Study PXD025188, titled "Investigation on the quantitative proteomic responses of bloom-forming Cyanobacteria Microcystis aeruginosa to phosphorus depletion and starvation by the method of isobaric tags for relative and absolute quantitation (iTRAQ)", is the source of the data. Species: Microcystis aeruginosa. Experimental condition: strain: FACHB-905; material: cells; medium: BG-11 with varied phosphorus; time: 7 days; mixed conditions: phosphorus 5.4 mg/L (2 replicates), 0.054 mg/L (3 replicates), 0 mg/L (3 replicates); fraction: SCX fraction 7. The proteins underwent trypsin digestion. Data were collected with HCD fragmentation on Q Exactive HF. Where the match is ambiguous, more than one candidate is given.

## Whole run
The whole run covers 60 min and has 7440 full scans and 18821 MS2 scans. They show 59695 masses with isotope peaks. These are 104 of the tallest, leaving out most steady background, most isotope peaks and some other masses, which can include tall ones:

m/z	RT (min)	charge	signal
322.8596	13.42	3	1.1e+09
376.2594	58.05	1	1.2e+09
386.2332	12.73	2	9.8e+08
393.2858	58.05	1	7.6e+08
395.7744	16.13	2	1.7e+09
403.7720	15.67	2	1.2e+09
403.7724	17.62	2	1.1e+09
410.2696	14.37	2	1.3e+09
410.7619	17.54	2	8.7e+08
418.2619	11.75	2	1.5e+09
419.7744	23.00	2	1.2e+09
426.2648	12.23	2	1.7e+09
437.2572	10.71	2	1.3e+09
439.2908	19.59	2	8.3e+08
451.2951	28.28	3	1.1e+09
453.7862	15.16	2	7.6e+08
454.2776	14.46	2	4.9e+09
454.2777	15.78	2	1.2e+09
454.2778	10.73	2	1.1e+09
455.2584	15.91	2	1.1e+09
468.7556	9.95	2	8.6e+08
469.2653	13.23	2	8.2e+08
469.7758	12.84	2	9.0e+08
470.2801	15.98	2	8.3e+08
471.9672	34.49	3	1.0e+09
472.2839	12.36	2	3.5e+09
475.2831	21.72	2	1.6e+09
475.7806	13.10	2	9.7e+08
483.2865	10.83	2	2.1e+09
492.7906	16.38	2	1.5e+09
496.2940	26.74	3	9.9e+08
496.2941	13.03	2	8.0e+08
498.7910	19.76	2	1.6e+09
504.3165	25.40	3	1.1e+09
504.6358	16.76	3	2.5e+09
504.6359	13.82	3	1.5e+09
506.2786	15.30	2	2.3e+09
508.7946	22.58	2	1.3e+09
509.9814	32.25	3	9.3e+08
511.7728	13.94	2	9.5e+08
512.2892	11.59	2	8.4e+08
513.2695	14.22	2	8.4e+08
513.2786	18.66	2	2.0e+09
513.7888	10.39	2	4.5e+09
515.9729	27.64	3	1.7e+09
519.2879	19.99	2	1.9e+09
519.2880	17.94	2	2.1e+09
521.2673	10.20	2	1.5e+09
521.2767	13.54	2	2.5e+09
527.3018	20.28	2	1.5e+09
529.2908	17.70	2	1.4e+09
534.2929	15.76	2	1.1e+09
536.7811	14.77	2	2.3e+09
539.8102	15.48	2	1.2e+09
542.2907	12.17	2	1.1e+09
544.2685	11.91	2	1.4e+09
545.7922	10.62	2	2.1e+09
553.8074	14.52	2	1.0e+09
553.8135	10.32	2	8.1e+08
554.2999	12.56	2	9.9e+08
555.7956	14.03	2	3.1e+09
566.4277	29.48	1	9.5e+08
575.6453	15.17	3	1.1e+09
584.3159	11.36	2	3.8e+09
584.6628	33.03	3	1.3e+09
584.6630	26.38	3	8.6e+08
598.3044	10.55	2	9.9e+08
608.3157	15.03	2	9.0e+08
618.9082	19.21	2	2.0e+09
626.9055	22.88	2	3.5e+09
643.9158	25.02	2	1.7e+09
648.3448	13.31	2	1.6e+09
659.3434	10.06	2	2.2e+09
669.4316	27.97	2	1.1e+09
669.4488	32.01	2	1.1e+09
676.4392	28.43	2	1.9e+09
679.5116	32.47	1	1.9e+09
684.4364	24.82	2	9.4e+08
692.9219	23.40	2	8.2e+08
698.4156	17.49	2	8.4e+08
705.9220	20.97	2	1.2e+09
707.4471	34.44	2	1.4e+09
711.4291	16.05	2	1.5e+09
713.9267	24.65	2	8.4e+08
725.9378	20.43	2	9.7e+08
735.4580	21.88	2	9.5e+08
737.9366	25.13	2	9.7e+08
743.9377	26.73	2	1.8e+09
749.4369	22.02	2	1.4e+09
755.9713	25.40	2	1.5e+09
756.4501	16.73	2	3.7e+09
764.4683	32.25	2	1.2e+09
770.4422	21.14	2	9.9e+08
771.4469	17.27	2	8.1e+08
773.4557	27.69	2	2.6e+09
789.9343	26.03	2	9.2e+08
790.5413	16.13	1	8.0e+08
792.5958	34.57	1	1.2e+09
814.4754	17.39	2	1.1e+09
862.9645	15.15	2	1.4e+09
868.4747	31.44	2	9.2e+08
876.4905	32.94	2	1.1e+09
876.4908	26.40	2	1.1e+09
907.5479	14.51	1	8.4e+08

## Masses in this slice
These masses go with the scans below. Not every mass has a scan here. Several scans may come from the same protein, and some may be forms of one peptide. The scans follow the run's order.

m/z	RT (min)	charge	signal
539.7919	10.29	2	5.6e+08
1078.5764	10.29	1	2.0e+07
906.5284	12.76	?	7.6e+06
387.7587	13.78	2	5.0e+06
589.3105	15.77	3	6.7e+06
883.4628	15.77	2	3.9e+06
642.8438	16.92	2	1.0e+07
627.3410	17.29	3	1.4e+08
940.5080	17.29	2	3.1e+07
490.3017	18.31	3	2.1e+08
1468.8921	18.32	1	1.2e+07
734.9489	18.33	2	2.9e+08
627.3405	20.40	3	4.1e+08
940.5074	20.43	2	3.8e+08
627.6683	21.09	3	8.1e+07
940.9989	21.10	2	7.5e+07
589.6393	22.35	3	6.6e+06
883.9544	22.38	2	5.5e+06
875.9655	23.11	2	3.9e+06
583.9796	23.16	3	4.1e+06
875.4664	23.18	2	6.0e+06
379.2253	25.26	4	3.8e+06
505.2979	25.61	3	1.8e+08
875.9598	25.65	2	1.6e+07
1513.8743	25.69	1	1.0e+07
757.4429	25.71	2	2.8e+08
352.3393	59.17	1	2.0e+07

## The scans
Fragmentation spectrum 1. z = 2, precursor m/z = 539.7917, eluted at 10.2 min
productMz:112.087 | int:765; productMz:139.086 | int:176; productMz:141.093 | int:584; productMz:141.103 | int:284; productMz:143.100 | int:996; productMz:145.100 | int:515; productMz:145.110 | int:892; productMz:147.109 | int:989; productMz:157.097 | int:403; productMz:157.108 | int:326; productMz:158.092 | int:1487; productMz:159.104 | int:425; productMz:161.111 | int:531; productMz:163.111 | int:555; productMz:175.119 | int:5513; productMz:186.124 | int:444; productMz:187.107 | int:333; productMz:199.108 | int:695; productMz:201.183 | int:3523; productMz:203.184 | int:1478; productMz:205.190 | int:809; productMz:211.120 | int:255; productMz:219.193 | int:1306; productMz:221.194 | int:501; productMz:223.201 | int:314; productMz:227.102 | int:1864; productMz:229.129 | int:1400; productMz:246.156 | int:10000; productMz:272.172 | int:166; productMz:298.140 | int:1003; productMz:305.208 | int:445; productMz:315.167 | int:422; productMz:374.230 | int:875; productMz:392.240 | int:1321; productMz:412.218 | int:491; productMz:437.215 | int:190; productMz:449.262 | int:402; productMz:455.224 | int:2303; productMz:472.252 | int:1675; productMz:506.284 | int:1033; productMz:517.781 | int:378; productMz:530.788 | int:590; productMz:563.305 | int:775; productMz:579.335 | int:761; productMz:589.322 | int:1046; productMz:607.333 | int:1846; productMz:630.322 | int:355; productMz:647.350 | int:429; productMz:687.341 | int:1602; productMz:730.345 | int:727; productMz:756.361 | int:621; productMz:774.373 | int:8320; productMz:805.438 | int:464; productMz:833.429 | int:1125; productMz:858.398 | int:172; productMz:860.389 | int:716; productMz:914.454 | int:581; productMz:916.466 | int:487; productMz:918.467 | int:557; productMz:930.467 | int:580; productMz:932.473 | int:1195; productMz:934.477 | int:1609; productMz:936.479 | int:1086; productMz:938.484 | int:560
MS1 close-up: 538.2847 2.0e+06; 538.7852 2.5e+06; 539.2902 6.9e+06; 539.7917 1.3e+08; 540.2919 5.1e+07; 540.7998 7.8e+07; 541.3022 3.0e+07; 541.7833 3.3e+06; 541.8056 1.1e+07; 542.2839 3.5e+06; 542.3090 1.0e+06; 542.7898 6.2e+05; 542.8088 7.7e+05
Marked peaks:
- y1 +R, 175.119
- y2 +A, 246.156
- y4 +PE, 472.252
- y6 +GT, 630.322
- y7 +G, 687.341
- b1 +[iTRAQ8plex]-S, 392.240
- b2 +G, 449.262
- b3 +G, 506.284
- b4 +T, 607.333
- b6 +PE, 833.429
- y1-H2O, 157.108
- y1-NH3, 158.092
- y2-NH3, 229.129
- y4-NH3, 455.224
- b4-H2O, 589.322
- a6, 805.438
- parent-H2O^2+, 530.788
- TP internal, 199.108
- PE internal, 227.102
- PEA internal, 298.140
- R-NH3 immonium, 112.087
Proposed peptide: [iTRAQ8plex]-SGGTPEAR
Confidence: very strong
Protein: Glucose-6-phosphate isomerase (pgi, B0JVE7)

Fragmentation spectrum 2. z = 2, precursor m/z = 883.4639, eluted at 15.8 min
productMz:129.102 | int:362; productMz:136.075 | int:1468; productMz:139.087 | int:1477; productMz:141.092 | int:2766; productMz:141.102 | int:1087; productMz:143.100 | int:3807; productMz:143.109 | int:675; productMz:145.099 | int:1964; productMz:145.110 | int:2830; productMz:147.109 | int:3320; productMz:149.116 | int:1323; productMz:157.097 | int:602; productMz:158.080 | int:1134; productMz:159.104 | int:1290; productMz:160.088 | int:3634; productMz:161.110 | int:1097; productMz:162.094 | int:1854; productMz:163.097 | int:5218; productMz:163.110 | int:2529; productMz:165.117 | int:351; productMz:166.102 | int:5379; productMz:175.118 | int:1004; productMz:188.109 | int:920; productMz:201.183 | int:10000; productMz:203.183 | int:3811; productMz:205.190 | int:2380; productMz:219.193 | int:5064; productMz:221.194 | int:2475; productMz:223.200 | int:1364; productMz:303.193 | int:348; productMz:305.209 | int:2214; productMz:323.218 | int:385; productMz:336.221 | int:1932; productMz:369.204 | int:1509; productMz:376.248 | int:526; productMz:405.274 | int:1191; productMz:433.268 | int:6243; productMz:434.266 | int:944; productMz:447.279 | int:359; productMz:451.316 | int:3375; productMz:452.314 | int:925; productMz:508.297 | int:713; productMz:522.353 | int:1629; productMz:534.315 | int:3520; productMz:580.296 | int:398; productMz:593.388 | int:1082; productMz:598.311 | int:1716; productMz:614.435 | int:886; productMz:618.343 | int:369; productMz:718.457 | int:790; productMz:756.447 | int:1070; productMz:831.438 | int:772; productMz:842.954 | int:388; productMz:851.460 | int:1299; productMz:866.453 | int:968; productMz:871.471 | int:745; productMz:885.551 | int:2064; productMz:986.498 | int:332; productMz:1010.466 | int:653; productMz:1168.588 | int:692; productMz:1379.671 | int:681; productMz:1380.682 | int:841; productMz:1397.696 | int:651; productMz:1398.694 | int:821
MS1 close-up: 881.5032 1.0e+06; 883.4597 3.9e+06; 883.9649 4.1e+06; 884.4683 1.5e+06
Marked peaks:
- y1 +K[iTRAQ8plex], 451.316
- y2 +A, 522.353
- y3 +A, 593.388
- y4 +Y, 756.447
- y5 +D, 871.471
- y6 +D, 986.498
- b1 +[iTRAQ8plex]-Q, 433.268
- b2 +M[Oxidation], 580.296
- b6, 1010.466
- y8-H2O, 1168.588
- b5-CH4SO, 831.438
- a1, 405.274
- parent-CH4SO^2+, 851.460
- Y immonium, 136.075
- cleaved tag, 305.209
Proposed peptide: [iTRAQ8plex]-QM[Oxidation]SLDDYAAK[iTRAQ8plex]
Confidence: very strong
Protein: Fructose-1,6-bisphosphate aldolase (fbaA, B0JLP5)

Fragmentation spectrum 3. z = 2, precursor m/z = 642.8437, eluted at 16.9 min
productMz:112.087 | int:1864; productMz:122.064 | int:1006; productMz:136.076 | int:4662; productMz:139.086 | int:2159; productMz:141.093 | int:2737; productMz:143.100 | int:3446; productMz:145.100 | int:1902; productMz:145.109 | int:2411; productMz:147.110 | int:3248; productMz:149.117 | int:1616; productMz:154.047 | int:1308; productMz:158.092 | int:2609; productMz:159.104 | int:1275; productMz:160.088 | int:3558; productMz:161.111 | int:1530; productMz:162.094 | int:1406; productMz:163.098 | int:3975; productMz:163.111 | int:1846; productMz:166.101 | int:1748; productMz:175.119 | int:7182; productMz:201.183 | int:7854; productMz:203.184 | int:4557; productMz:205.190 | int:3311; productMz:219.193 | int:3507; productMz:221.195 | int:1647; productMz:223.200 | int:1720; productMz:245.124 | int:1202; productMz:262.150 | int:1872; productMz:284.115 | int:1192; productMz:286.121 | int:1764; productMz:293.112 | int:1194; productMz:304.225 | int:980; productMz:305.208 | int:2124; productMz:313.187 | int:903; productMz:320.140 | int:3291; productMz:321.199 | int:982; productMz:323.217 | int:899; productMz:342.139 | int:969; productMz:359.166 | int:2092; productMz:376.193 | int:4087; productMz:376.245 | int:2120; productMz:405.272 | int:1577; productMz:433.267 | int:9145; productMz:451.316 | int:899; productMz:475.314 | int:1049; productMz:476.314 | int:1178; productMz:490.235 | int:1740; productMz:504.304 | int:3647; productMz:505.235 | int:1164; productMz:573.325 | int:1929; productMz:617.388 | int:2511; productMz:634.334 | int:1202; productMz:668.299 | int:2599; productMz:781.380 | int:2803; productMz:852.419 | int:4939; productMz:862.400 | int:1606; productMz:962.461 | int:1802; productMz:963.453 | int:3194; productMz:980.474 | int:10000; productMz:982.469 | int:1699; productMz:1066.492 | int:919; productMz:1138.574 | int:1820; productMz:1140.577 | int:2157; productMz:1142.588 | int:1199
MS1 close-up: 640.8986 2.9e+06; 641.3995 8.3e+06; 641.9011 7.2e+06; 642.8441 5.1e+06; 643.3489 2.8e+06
Marked peaks:
- y1 +R, 175.119
- y2 +S, 262.150
- y3 +N, 376.193
- y4 +E, 505.235
- y5 +Y, 668.299
- y6 +L, 781.380
- y7 +A, 852.419
- b1 +[iTRAQ8plex]-Q, 433.267
- b2 +A, 504.304
- b3 +L, 617.388
- y1-NH3, 158.092
- y2-NH3, 245.124
- y3-NH3, 359.166
- a1, 405.272
- a2, 476.314
- parent-NH3^2+, 634.334
- R-NH3 immonium, 112.087
- Y immonium, 136.076
Proposed peptide: [iTRAQ8plex]-QALYENSR
Confidence: very strong
Protein: Glucose-6-phosphate isomerase (pgi, B0JVE7)

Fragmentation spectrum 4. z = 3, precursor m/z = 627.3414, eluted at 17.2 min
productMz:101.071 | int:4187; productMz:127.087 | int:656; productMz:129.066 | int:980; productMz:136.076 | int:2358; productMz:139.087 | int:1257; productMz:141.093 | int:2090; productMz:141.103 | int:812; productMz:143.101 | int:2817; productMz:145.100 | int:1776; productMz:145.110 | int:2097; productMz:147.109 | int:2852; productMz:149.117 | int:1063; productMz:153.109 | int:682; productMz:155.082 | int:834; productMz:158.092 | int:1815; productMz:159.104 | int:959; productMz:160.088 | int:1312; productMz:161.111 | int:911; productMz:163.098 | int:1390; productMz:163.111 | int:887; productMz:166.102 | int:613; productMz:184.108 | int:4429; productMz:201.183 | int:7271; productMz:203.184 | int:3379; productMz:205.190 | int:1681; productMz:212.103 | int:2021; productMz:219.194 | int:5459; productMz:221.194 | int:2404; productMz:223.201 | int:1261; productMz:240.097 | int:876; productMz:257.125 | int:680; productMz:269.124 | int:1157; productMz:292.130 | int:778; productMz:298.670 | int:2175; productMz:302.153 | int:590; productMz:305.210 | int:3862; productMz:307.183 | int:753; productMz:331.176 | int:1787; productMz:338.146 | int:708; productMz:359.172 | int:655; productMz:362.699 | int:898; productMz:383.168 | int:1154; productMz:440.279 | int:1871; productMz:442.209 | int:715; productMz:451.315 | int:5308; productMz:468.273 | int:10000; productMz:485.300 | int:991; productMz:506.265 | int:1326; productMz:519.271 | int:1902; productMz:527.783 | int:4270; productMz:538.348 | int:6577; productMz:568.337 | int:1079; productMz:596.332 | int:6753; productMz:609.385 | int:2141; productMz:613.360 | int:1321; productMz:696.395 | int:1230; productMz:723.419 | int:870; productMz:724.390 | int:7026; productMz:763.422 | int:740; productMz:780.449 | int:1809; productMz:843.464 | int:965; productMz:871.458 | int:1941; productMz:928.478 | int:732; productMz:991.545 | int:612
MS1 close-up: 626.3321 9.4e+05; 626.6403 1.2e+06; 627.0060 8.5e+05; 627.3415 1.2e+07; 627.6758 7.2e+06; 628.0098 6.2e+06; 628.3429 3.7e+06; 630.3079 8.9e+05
Marked peaks:
- y1 +K[iTRAQ8plex], 451.315
- y2 +S, 538.348
- y3 +A, 609.385
- y5 +GN, 780.449
- b1 +[iTRAQ8plex]-Y, 468.273
- b2 +Q, 596.332
- b3 +Q, 724.390
- b4 +F, 871.458
- b5 +G, 928.478
- y5-NH3, 763.422
- y8-H2O, 991.545
- a1, 440.279
- a2, 568.337
- a3, 696.395
- a4, 843.464
- Q immonium, 101.071
- Y immonium, 136.076
- cleaved tag, 305.210
Proposed peptide: [iTRAQ8plex]-YQQFGTAGNASK[iTRAQ8plex]
Confidence: very strong
Protein: Fructose-1,6-bisphosphate aldolase (fbaA, B0JLP5)

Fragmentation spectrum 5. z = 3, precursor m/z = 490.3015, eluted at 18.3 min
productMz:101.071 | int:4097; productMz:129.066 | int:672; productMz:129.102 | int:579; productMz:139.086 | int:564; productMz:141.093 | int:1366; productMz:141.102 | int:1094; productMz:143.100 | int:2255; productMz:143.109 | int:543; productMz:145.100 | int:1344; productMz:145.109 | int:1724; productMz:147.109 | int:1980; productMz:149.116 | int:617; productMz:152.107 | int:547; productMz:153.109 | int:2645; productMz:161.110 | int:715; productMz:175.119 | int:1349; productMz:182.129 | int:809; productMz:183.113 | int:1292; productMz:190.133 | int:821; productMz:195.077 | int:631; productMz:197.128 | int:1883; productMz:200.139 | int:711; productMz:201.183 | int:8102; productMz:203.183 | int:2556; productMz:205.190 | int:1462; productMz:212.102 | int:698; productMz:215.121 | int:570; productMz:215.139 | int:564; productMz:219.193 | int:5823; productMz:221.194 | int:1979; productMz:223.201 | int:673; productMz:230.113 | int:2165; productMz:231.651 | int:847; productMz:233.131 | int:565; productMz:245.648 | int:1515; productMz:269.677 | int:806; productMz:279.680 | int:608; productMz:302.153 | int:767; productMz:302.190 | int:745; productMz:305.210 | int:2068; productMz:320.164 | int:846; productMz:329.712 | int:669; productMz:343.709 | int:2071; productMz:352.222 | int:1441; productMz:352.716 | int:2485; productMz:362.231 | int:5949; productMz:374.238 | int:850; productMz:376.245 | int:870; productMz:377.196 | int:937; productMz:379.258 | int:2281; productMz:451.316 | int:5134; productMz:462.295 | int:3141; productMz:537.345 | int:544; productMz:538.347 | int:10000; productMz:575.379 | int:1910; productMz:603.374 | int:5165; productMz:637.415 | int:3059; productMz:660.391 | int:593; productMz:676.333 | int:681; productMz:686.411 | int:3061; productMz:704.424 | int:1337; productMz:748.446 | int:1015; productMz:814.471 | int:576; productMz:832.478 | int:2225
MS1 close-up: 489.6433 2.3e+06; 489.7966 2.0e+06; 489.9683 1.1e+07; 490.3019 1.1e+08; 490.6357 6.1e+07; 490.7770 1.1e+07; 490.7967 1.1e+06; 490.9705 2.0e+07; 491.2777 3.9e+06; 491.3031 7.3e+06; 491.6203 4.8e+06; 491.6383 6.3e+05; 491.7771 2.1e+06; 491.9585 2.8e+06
Marked peaks:
- y1 +K[iTRAQ8plex], 451.316
- y2 +S, 538.347
- y2^2+, 269.677
- y3 +V, 637.415
- b1 +[iTRAQ8plex]-G, 362.231
- b3 +QL, 603.374
- b4 +T, 704.424
- b5 +Q, 832.478
- y4-NH3, 748.446
- y4-H2O^2+, 374.238
- b4-H2O, 686.411
- b5-H2O, 814.471
- a2, 462.295
- a3, 575.379
- Q immonium, 101.071
- cleaved tag, 305.210
Proposed peptide: [iTRAQ8plex]-GQLTQVSK[iTRAQ8plex]
Confidence: very strong
Protein: Fructose-1,6-bisphosphate aldolase (fbaA, B0JLP5)

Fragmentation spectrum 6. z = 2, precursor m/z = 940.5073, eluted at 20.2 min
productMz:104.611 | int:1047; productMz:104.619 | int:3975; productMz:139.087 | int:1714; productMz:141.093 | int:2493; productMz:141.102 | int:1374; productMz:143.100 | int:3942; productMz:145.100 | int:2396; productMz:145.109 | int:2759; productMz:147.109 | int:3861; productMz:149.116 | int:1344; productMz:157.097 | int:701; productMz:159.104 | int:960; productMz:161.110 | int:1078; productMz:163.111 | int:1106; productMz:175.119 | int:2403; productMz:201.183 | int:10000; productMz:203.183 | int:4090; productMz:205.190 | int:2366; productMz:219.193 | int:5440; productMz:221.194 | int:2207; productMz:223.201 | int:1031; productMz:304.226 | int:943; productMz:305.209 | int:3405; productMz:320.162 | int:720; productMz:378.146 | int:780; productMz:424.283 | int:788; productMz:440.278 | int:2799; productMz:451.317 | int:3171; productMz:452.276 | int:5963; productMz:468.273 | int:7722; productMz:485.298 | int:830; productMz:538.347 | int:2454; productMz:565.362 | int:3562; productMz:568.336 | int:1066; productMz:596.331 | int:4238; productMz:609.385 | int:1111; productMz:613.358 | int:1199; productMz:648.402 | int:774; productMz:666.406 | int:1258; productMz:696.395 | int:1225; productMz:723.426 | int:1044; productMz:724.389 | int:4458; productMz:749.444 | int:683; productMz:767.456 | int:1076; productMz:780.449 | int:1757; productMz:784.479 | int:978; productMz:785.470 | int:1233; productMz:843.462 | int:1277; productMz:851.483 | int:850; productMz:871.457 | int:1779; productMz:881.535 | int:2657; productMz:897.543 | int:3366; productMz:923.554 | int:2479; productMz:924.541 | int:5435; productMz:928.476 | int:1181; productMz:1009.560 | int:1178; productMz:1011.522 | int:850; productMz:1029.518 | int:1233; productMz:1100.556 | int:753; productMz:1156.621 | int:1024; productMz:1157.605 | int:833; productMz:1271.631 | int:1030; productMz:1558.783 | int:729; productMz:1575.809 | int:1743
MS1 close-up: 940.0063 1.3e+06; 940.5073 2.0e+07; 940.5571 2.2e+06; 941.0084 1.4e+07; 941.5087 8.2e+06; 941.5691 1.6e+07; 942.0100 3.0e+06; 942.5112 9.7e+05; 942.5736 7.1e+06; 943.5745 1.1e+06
Same neutral mass as scan 4, at another charge, but 3 min later. Shared peaks include scan 4's b2, b3, b4, b5, y1, y2, y3 and y5.
Marked peaks:
- y1 +K[iTRAQ8plex], 451.317
- y2 +S, 538.347
- y3 +A, 609.385
- y4 +N, 723.426
- y5 +G, 780.449
- y6 +A, 851.483
- y8 +GT, 1009.560
- y9 +F, 1156.621
- b1 +[iTRAQ8plex]-Y, 468.273
- b2 +Q, 596.331
- b3 +Q, 724.389
- b4 +F, 871.457
- b5 +G, 928.476
- b6 +T, 1029.518
- b7 +A, 1100.556
- b9 +GN, 1271.631
- b6-H2O, 1011.522
- a1, 440.278
- a2, 568.336
- a3, 696.395
- a4, 843.462
- cleaved tag, 305.209
Proposed peptide: [iTRAQ8plex]-YQQFGTAGNASK[iTRAQ8plex]
Confidence: very strong
Protein: Fructose-1,6-bisphosphate aldolase (fbaA, B0JLP5)

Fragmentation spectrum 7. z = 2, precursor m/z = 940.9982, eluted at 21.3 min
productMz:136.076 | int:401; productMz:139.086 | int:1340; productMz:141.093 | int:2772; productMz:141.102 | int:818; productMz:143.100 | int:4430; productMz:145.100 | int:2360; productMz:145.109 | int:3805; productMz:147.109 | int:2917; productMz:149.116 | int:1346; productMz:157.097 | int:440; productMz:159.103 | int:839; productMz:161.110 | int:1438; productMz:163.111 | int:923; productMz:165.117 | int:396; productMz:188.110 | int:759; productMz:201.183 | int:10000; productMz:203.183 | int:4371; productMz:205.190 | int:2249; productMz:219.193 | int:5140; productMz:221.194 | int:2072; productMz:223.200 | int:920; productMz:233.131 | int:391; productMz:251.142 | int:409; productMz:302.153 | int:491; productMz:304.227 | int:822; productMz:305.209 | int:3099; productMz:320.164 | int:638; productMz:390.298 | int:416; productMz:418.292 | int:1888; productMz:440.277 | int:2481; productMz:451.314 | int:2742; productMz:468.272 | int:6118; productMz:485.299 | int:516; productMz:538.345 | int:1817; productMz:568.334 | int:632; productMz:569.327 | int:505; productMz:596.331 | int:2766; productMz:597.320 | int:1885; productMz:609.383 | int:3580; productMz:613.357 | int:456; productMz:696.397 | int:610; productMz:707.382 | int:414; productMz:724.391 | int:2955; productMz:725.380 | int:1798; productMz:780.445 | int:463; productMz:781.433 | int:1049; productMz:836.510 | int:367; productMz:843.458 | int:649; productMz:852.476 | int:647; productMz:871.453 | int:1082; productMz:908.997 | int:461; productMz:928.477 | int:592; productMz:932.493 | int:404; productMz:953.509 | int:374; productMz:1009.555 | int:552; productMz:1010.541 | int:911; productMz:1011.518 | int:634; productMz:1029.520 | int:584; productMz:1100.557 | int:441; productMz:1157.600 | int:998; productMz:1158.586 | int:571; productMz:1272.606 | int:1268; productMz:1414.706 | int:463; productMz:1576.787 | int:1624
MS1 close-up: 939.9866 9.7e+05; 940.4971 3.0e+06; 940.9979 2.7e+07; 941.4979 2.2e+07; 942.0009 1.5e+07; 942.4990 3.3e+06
Compared with scan 4, this peptide measures about 0.98 Da heavier. Recurring here: that scan's b1, b2, b3, b4, b5, y1, y2 and y3. Shifted by that mass: that scan's y5 to 781.433.
Marked peaks:
- y1 +K[iTRAQ8plex], 451.314
- y2 +S, 538.345
- y3 +A, 609.383
- y5 +GN[Deamidated], 781.433
- y6 +A, 852.476
- y7 +T, 953.509
- y8 +G, 1010.541
- b1 +[iTRAQ8plex]-Y, 468.272
- b2 +Q, 596.331
- b3 +Q, 724.391
- b4 +F, 871.453
- b5 +G, 928.477
- b6 +T, 1029.520
- b7 +A, 1100.557
- b9 +GN[Deamidated], 1272.606
- y4-NH3, 707.382
- b6-H2O, 1011.518
- a1, 440.277
- a2, 568.334
- a3, 696.397
- a4, 843.458
- parent-NH3^2+, 932.493
- Y immonium, 136.076
- cleaved tag, 305.209
Proposed peptide: [iTRAQ8plex]-YQQFGTAGN[Deamidated]ASK[iTRAQ8plex]
Confidence: very strong
Protein: Fructose-1,6-bisphosphate aldolase (fbaA, B0JLP5)

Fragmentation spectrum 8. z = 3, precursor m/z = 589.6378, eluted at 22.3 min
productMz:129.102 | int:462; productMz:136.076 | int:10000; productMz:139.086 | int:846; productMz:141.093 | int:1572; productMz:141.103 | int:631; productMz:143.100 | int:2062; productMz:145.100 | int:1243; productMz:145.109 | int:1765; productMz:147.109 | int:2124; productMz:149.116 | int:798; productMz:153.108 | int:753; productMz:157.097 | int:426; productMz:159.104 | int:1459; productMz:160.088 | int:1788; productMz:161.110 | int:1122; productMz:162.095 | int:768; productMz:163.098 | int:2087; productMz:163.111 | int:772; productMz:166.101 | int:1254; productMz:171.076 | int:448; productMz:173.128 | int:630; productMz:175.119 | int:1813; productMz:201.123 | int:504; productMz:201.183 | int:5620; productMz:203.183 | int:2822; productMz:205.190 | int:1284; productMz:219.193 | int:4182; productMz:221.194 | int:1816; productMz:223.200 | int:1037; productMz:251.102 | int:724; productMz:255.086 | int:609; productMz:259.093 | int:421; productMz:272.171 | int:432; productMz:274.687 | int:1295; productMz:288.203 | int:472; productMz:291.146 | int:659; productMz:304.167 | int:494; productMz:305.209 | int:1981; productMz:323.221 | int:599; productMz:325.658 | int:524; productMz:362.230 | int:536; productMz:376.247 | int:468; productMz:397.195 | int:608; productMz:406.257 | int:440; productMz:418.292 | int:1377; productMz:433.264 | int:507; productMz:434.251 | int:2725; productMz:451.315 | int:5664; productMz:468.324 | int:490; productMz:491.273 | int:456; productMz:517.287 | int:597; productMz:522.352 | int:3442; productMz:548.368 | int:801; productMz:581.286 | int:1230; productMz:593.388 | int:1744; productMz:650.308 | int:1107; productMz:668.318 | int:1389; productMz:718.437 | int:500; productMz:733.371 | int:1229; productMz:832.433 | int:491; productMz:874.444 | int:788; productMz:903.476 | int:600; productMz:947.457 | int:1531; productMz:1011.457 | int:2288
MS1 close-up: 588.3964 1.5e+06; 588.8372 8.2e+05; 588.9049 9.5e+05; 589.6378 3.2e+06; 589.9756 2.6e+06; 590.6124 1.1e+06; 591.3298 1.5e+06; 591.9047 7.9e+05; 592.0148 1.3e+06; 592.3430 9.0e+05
Relative to scan 2, this peptide measures about 0.98 Da heavier. The peaks in common include scan 2's y1, y2 and y3. Shifted by that mass: that scan's b1 to 434.251, b2 to 581.286, b6 to 1011.457.
Marked peaks:
- y1 +K[iTRAQ8plex], 451.315
- y2 +A, 522.352
- y3 +A, 593.388
- b1 +[iTRAQ8plex]-Q[Deamidated], 434.251
- b2 +M[Oxidation], 581.286
- b3 +S, 668.318
- b6 +LDD, 1011.457
- b2-CH4SO, 517.287
- b3-H2O, 650.308
- b5-CH4SO, 832.433
- b6-CH4SO, 947.457
- a1, 406.257
- Y immonium, 136.076
- cleaved tag, 305.209
Proposed peptide: [iTRAQ8plex]-Q[Deamidated]M[Oxidation]SLDDYAAK[iTRAQ8plex]
Confidence: very strong
Protein: Fructose-1,6-bisphosphate aldolase (fbaA, B0JLP5)

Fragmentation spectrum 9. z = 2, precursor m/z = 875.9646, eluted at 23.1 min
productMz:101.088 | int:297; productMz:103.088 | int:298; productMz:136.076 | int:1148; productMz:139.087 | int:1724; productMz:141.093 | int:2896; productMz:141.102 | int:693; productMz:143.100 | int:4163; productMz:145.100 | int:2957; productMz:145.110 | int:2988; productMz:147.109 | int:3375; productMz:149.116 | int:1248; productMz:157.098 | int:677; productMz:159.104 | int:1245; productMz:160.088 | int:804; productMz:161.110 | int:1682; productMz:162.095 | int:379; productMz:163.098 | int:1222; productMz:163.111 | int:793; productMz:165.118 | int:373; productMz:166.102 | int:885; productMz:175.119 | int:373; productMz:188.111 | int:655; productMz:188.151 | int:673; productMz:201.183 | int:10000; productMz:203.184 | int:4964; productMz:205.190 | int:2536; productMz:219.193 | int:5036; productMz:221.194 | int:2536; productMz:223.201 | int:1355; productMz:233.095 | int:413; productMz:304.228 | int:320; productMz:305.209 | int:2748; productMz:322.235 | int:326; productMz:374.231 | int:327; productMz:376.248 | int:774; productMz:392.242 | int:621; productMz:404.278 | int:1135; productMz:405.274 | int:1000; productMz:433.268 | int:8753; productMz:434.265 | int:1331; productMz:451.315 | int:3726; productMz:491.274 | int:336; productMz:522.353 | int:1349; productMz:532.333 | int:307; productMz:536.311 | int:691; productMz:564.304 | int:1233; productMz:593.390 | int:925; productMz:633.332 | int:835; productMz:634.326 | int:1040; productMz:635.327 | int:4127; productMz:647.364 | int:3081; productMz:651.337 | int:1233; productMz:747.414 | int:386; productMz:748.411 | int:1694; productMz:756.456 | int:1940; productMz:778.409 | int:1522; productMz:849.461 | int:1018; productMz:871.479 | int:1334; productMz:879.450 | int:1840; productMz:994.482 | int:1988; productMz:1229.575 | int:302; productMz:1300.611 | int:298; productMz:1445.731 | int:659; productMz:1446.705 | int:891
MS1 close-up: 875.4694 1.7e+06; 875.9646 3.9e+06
Marked peaks:
- y1 +K[iTRAQ8plex], 451.315
- y2 +A, 522.353
- y3 +A, 593.390
- y4 +Y, 756.456
- y5 +D, 871.479
- b1 +[iTRAQ8plex]-Q, 433.268
- b2 +M, 564.304
- b3 +S, 651.337
- b5 +LD, 879.450
- b6 +D, 994.482
- b3-H2O, 633.332
- a1, 405.274
- a2, 536.311
- Y immonium, 136.076
- cleaved tag, 305.209
Proposed peptide: [iTRAQ8plex]-QMSLDDYAAK[iTRAQ8plex] isolated at M+1
Confidence: very strong
Protein: Fructose-1,6-bisphosphate aldolase (fbaA, B0JLP5)

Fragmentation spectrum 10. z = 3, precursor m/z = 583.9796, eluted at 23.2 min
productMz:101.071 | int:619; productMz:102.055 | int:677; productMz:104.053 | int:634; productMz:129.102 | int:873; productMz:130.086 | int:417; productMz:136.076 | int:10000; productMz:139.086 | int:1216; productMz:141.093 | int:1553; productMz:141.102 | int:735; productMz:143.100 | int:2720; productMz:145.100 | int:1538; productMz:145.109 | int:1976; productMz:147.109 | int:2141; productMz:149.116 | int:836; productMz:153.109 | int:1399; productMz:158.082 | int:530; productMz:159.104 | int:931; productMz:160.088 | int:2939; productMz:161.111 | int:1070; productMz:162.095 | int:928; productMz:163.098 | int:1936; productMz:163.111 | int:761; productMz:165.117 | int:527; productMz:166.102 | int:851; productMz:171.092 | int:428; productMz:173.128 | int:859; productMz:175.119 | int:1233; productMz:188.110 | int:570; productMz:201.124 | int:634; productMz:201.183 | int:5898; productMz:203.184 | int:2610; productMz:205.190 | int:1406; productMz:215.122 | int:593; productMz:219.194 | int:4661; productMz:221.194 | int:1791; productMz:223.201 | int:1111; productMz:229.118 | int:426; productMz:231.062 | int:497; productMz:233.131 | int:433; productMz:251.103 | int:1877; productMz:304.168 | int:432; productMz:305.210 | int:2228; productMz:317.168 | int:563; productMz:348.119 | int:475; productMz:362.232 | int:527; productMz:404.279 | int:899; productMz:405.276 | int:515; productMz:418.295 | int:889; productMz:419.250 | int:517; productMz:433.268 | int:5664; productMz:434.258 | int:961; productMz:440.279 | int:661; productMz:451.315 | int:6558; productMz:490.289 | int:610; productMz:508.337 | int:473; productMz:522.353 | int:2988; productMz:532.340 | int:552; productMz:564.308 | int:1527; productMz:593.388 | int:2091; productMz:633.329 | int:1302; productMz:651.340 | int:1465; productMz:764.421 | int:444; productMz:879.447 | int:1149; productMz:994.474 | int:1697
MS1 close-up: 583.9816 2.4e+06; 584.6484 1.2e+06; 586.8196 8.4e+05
Against scan 2, this peptide measures about 16.00 Da lighter. Recurring here: scan 2's b1, y1, y2 and y3. Moved by the same mass: that scan's b2 to 564.308, b6 to 994.474.
Marked peaks:
- y1 +K[iTRAQ8plex], 451.315
- y2 +A, 522.353
- y3 +A, 593.388
- b1 +[iTRAQ8plex]-Q, 433.268
- b2 +M, 564.308
- b3 +S, 651.340
- b4 +L, 764.421
- b5 +D, 879.447
- b6 +D, 994.474
- b3-H2O, 633.329
- a1, 405.276
- Q immonium, 101.071
- M immonium, 104.053
- Y immonium, 136.076
- cleaved tag, 305.210
Proposed peptide: [iTRAQ8plex]-QMSLDDYAAK[iTRAQ8plex]
Confidence: very strong
Protein: Fructose-1,6-bisphosphate aldolase (fbaA, B0JLP5)

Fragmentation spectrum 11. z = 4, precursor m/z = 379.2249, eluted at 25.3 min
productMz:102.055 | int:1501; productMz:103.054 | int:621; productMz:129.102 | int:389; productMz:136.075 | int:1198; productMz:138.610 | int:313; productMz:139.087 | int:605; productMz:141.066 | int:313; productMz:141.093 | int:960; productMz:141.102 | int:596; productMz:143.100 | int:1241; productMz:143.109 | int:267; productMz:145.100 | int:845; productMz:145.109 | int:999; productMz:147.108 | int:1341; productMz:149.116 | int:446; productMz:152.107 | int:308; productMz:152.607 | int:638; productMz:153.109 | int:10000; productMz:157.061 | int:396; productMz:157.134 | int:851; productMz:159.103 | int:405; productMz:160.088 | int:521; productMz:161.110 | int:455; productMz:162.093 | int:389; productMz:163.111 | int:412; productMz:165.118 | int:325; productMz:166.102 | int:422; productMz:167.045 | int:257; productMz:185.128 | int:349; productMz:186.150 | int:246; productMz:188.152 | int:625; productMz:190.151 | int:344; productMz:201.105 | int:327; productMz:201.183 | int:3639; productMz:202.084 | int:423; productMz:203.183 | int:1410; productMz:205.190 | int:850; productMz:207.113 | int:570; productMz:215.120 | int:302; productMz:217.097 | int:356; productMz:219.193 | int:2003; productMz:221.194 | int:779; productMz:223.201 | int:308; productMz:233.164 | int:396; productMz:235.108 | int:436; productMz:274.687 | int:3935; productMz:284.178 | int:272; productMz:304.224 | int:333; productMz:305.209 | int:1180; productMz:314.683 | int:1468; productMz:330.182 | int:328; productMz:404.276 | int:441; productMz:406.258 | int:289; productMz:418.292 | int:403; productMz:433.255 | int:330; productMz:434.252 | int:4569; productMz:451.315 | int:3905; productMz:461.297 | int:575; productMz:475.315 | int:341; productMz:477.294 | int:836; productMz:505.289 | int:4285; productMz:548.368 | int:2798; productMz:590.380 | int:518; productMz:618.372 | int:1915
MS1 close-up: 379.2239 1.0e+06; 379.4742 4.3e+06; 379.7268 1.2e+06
Marked peaks:
- y1 +K[iTRAQ8plex], 451.315
- y2 +P, 548.368
- y2^2+, 274.687
- b1 +[iTRAQ8plex]-E, 434.252
- b2 +A, 505.289
- b3 +L, 618.372
- a1, 406.258
- a2, 477.294
- a3, 590.380
- E immonium, 102.055
- cleaved tag, 305.209
Proposed peptide: [iTRAQ8plex]-EALFSNPK[iTRAQ8plex]
Confidence: very strong
Protein: Fructose-1,6-bisphosphate aldolase (fbaA, B0JLP5)

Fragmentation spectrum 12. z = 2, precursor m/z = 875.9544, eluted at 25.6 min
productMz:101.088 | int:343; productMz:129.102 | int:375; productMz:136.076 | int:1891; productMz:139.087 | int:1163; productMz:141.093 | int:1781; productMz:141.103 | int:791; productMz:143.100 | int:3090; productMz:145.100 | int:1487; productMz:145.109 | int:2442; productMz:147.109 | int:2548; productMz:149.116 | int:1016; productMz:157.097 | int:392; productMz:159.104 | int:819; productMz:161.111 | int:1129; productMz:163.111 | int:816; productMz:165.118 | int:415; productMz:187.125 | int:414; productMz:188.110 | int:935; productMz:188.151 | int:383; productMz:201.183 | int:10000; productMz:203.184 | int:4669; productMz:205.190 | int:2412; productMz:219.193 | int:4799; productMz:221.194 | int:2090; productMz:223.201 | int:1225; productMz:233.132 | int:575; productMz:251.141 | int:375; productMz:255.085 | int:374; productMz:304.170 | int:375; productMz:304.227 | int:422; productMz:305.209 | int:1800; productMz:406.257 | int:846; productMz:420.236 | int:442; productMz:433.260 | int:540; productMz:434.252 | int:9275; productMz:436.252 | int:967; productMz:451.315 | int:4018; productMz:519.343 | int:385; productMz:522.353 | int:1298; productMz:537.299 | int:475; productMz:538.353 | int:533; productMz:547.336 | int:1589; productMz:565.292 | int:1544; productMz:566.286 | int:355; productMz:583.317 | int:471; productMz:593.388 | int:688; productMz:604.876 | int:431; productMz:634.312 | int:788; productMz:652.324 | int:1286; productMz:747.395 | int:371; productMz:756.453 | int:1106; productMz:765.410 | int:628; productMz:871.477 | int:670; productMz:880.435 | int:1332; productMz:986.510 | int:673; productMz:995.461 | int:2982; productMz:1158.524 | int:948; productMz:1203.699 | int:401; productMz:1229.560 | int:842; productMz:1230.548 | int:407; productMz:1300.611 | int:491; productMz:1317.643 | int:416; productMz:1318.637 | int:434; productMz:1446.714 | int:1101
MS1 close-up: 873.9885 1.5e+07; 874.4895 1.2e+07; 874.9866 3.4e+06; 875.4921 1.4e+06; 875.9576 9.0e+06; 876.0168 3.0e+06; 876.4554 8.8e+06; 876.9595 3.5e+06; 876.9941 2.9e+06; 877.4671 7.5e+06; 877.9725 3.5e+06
Compared with scan 10, the neutral mass is about 0.98 Da heavier. The peaks in common include that scan's y1, y2 and y3. Shifted by that mass: that scan's b1 to 434.252, b2 to 565.292, b3 to 652.324, b4 to 765.410, b5 to 880.435.
Marked peaks:
- y1 +K[iTRAQ8plex], 451.315
- y2 +A, 522.353
- y3 +A, 593.388
- y4 +Y, 756.453
- y5 +D, 871.477
- y6 +D, 986.510
- y9 +MSL, 1317.643
- b1 +[iTRAQ8plex]-Q[Deamidated], 434.252
- b2 +M, 565.292
- b3 +S, 652.324
- b4 +L, 765.410
- b5 +D, 880.435
- b6 +D, 995.461
- b7 +Y, 1158.524
- b8 +A, 1229.560
- b9 +A, 1300.611
- b3-H2O, 634.312
- b4-H2O, 747.395
- a1, 406.257
- a2, 537.299
- Y immonium, 136.076
- cleaved tag, 305.209
- y9 isotope, 1318.637
Proposed peptide: [iTRAQ8plex]-Q[Deamidated]MSLDDYAAK[iTRAQ8plex]
Confidence: very strong
Protein: Fructose-1,6-bisphosphate aldolase (fbaA, B0JLP5)

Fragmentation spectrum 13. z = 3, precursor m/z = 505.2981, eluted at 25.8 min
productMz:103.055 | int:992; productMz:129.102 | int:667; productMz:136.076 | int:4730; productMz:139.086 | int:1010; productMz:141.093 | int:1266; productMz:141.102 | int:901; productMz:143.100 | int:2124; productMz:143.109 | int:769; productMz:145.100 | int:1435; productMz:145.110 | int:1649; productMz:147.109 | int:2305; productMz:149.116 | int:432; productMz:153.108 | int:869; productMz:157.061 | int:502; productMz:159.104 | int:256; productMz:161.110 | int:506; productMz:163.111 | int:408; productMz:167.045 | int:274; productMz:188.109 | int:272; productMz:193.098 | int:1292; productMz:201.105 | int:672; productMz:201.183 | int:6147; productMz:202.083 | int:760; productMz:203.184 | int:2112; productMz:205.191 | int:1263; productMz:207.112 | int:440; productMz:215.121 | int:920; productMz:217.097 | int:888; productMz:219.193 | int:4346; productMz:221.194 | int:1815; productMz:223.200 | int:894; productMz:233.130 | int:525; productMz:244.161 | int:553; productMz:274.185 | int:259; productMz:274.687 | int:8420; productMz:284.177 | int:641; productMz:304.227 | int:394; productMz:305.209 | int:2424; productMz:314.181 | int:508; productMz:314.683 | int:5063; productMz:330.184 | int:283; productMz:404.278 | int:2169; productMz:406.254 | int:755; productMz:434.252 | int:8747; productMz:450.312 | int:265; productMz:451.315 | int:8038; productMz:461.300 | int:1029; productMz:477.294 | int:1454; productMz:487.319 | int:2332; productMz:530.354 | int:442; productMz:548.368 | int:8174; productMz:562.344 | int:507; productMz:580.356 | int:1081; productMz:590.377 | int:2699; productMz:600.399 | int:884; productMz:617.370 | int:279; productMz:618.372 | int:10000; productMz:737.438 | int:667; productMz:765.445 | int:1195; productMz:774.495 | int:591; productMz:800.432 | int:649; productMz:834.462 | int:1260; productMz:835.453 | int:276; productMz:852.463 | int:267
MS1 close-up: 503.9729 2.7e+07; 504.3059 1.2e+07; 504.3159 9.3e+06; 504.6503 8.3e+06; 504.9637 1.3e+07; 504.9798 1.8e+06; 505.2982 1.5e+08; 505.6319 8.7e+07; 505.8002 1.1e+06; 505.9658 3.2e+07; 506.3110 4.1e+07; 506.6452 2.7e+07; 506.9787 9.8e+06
Same neutral mass as scan 11, at another charge and at about the same time. Shared peaks include that scan's b1, b3, y1, y2 and y2^2+.
Marked peaks:
- y1 +K[iTRAQ8plex], 451.315
- y2 +P, 548.368
- y2^2+, 274.687
- b1 +[iTRAQ8plex]-E, 434.252
- b3 +AL, 618.372
- b4 +F, 765.445
- y2-H2O, 530.354
- b5-H2O, 834.462
- a1, 406.254
- a2, 477.294
- a3, 590.377
- SN internal, 202.083
- cleaved tag, 305.209
Proposed peptide: [iTRAQ8plex]-EALFSNPK[iTRAQ8plex]
Confidence: very strong
Protein: Fructose-1,6-bisphosphate aldolase (fbaA, B0JLP5)

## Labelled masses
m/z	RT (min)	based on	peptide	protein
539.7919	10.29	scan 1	[iTRAQ8plex]-SGGTPEAR	pgi
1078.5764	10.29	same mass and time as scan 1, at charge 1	[iTRAQ8plex]-SGGTPEAR	pgi
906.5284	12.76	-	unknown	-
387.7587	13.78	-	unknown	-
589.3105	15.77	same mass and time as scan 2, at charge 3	[iTRAQ8plex]-QM[Oxidation]SLDDYAAK[iTRAQ8plex]	fbaA
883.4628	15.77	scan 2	[iTRAQ8plex]-QM[Oxidation]SLDDYAAK[iTRAQ8plex]	fbaA
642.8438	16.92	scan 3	[iTRAQ8plex]-QALYENSR	pgi
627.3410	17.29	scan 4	[iTRAQ8plex]-YQQFGTAGNASK[iTRAQ8plex]	fbaA
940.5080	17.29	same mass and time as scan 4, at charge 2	[iTRAQ8plex]-YQQFGTAGNASK[iTRAQ8plex]	fbaA
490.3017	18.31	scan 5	[iTRAQ8plex]-GQLTQVSK[iTRAQ8plex]	fbaA
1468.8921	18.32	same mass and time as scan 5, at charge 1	[iTRAQ8plex]-GQLTQVSK[iTRAQ8plex]	fbaA
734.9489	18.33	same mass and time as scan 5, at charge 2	[iTRAQ8plex]-GQLTQVSK[iTRAQ8plex]	fbaA
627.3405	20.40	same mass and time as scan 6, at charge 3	[iTRAQ8plex]-YQQFGTAGNASK[iTRAQ8plex]	fbaA
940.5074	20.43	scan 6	[iTRAQ8plex]-YQQFGTAGNASK[iTRAQ8plex]	fbaA
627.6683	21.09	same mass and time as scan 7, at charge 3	[iTRAQ8plex]-YQQFGTAGN[Deamidated]ASK[iTRAQ8plex]	fbaA
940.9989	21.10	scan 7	[iTRAQ8plex]-YQQFGTAGN[Deamidated]ASK[iTRAQ8plex]	fbaA
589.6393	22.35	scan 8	[iTRAQ8plex]-Q[Deamidated]M[Oxidation]SLDDYAAK[iTRAQ8plex]	fbaA
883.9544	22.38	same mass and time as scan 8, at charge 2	[iTRAQ8plex]-Q[Deamidated]M[Oxidation]SLDDYAAK[iTRAQ8plex]	fbaA
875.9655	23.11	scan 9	[iTRAQ8plex]-QMSLDDYAAK[iTRAQ8plex] isolated at M+1	fbaA
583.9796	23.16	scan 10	[iTRAQ8plex]-QMSLDDYAAK[iTRAQ8plex]	fbaA
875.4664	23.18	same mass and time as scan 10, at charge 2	[iTRAQ8plex]-QMSLDDYAAK[iTRAQ8plex]	fbaA
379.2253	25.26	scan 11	[iTRAQ8plex]-EALFSNPK[iTRAQ8plex]	fbaA
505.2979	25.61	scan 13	[iTRAQ8plex]-EALFSNPK[iTRAQ8plex]	fbaA
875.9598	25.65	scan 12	[iTRAQ8plex]-Q[Deamidated]MSLDDYAAK[iTRAQ8plex]	fbaA
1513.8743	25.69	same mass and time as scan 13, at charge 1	[iTRAQ8plex]-EALFSNPK[iTRAQ8plex]	fbaA
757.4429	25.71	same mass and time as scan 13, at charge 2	[iTRAQ8plex]-EALFSNPK[iTRAQ8plex]	fbaA
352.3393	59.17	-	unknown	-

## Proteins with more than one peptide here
- Scans 1 and 3: 2 peptides of Glucose-6-phosphate isomerase (pgi, B0JVE7). These scans cover residues 176-183 and 397-404 of its 524 residues.
- Scans 2, 4, 5, 6, 7, 8, 9, 10, 11, 12 and 13: 4 peptides of Fructose-1,6-bisphosphate aldolase (fbaA, B0JLP5). These scans cover residues 290-297, 320-331, 334-343 and 347-354 of its 359 residues.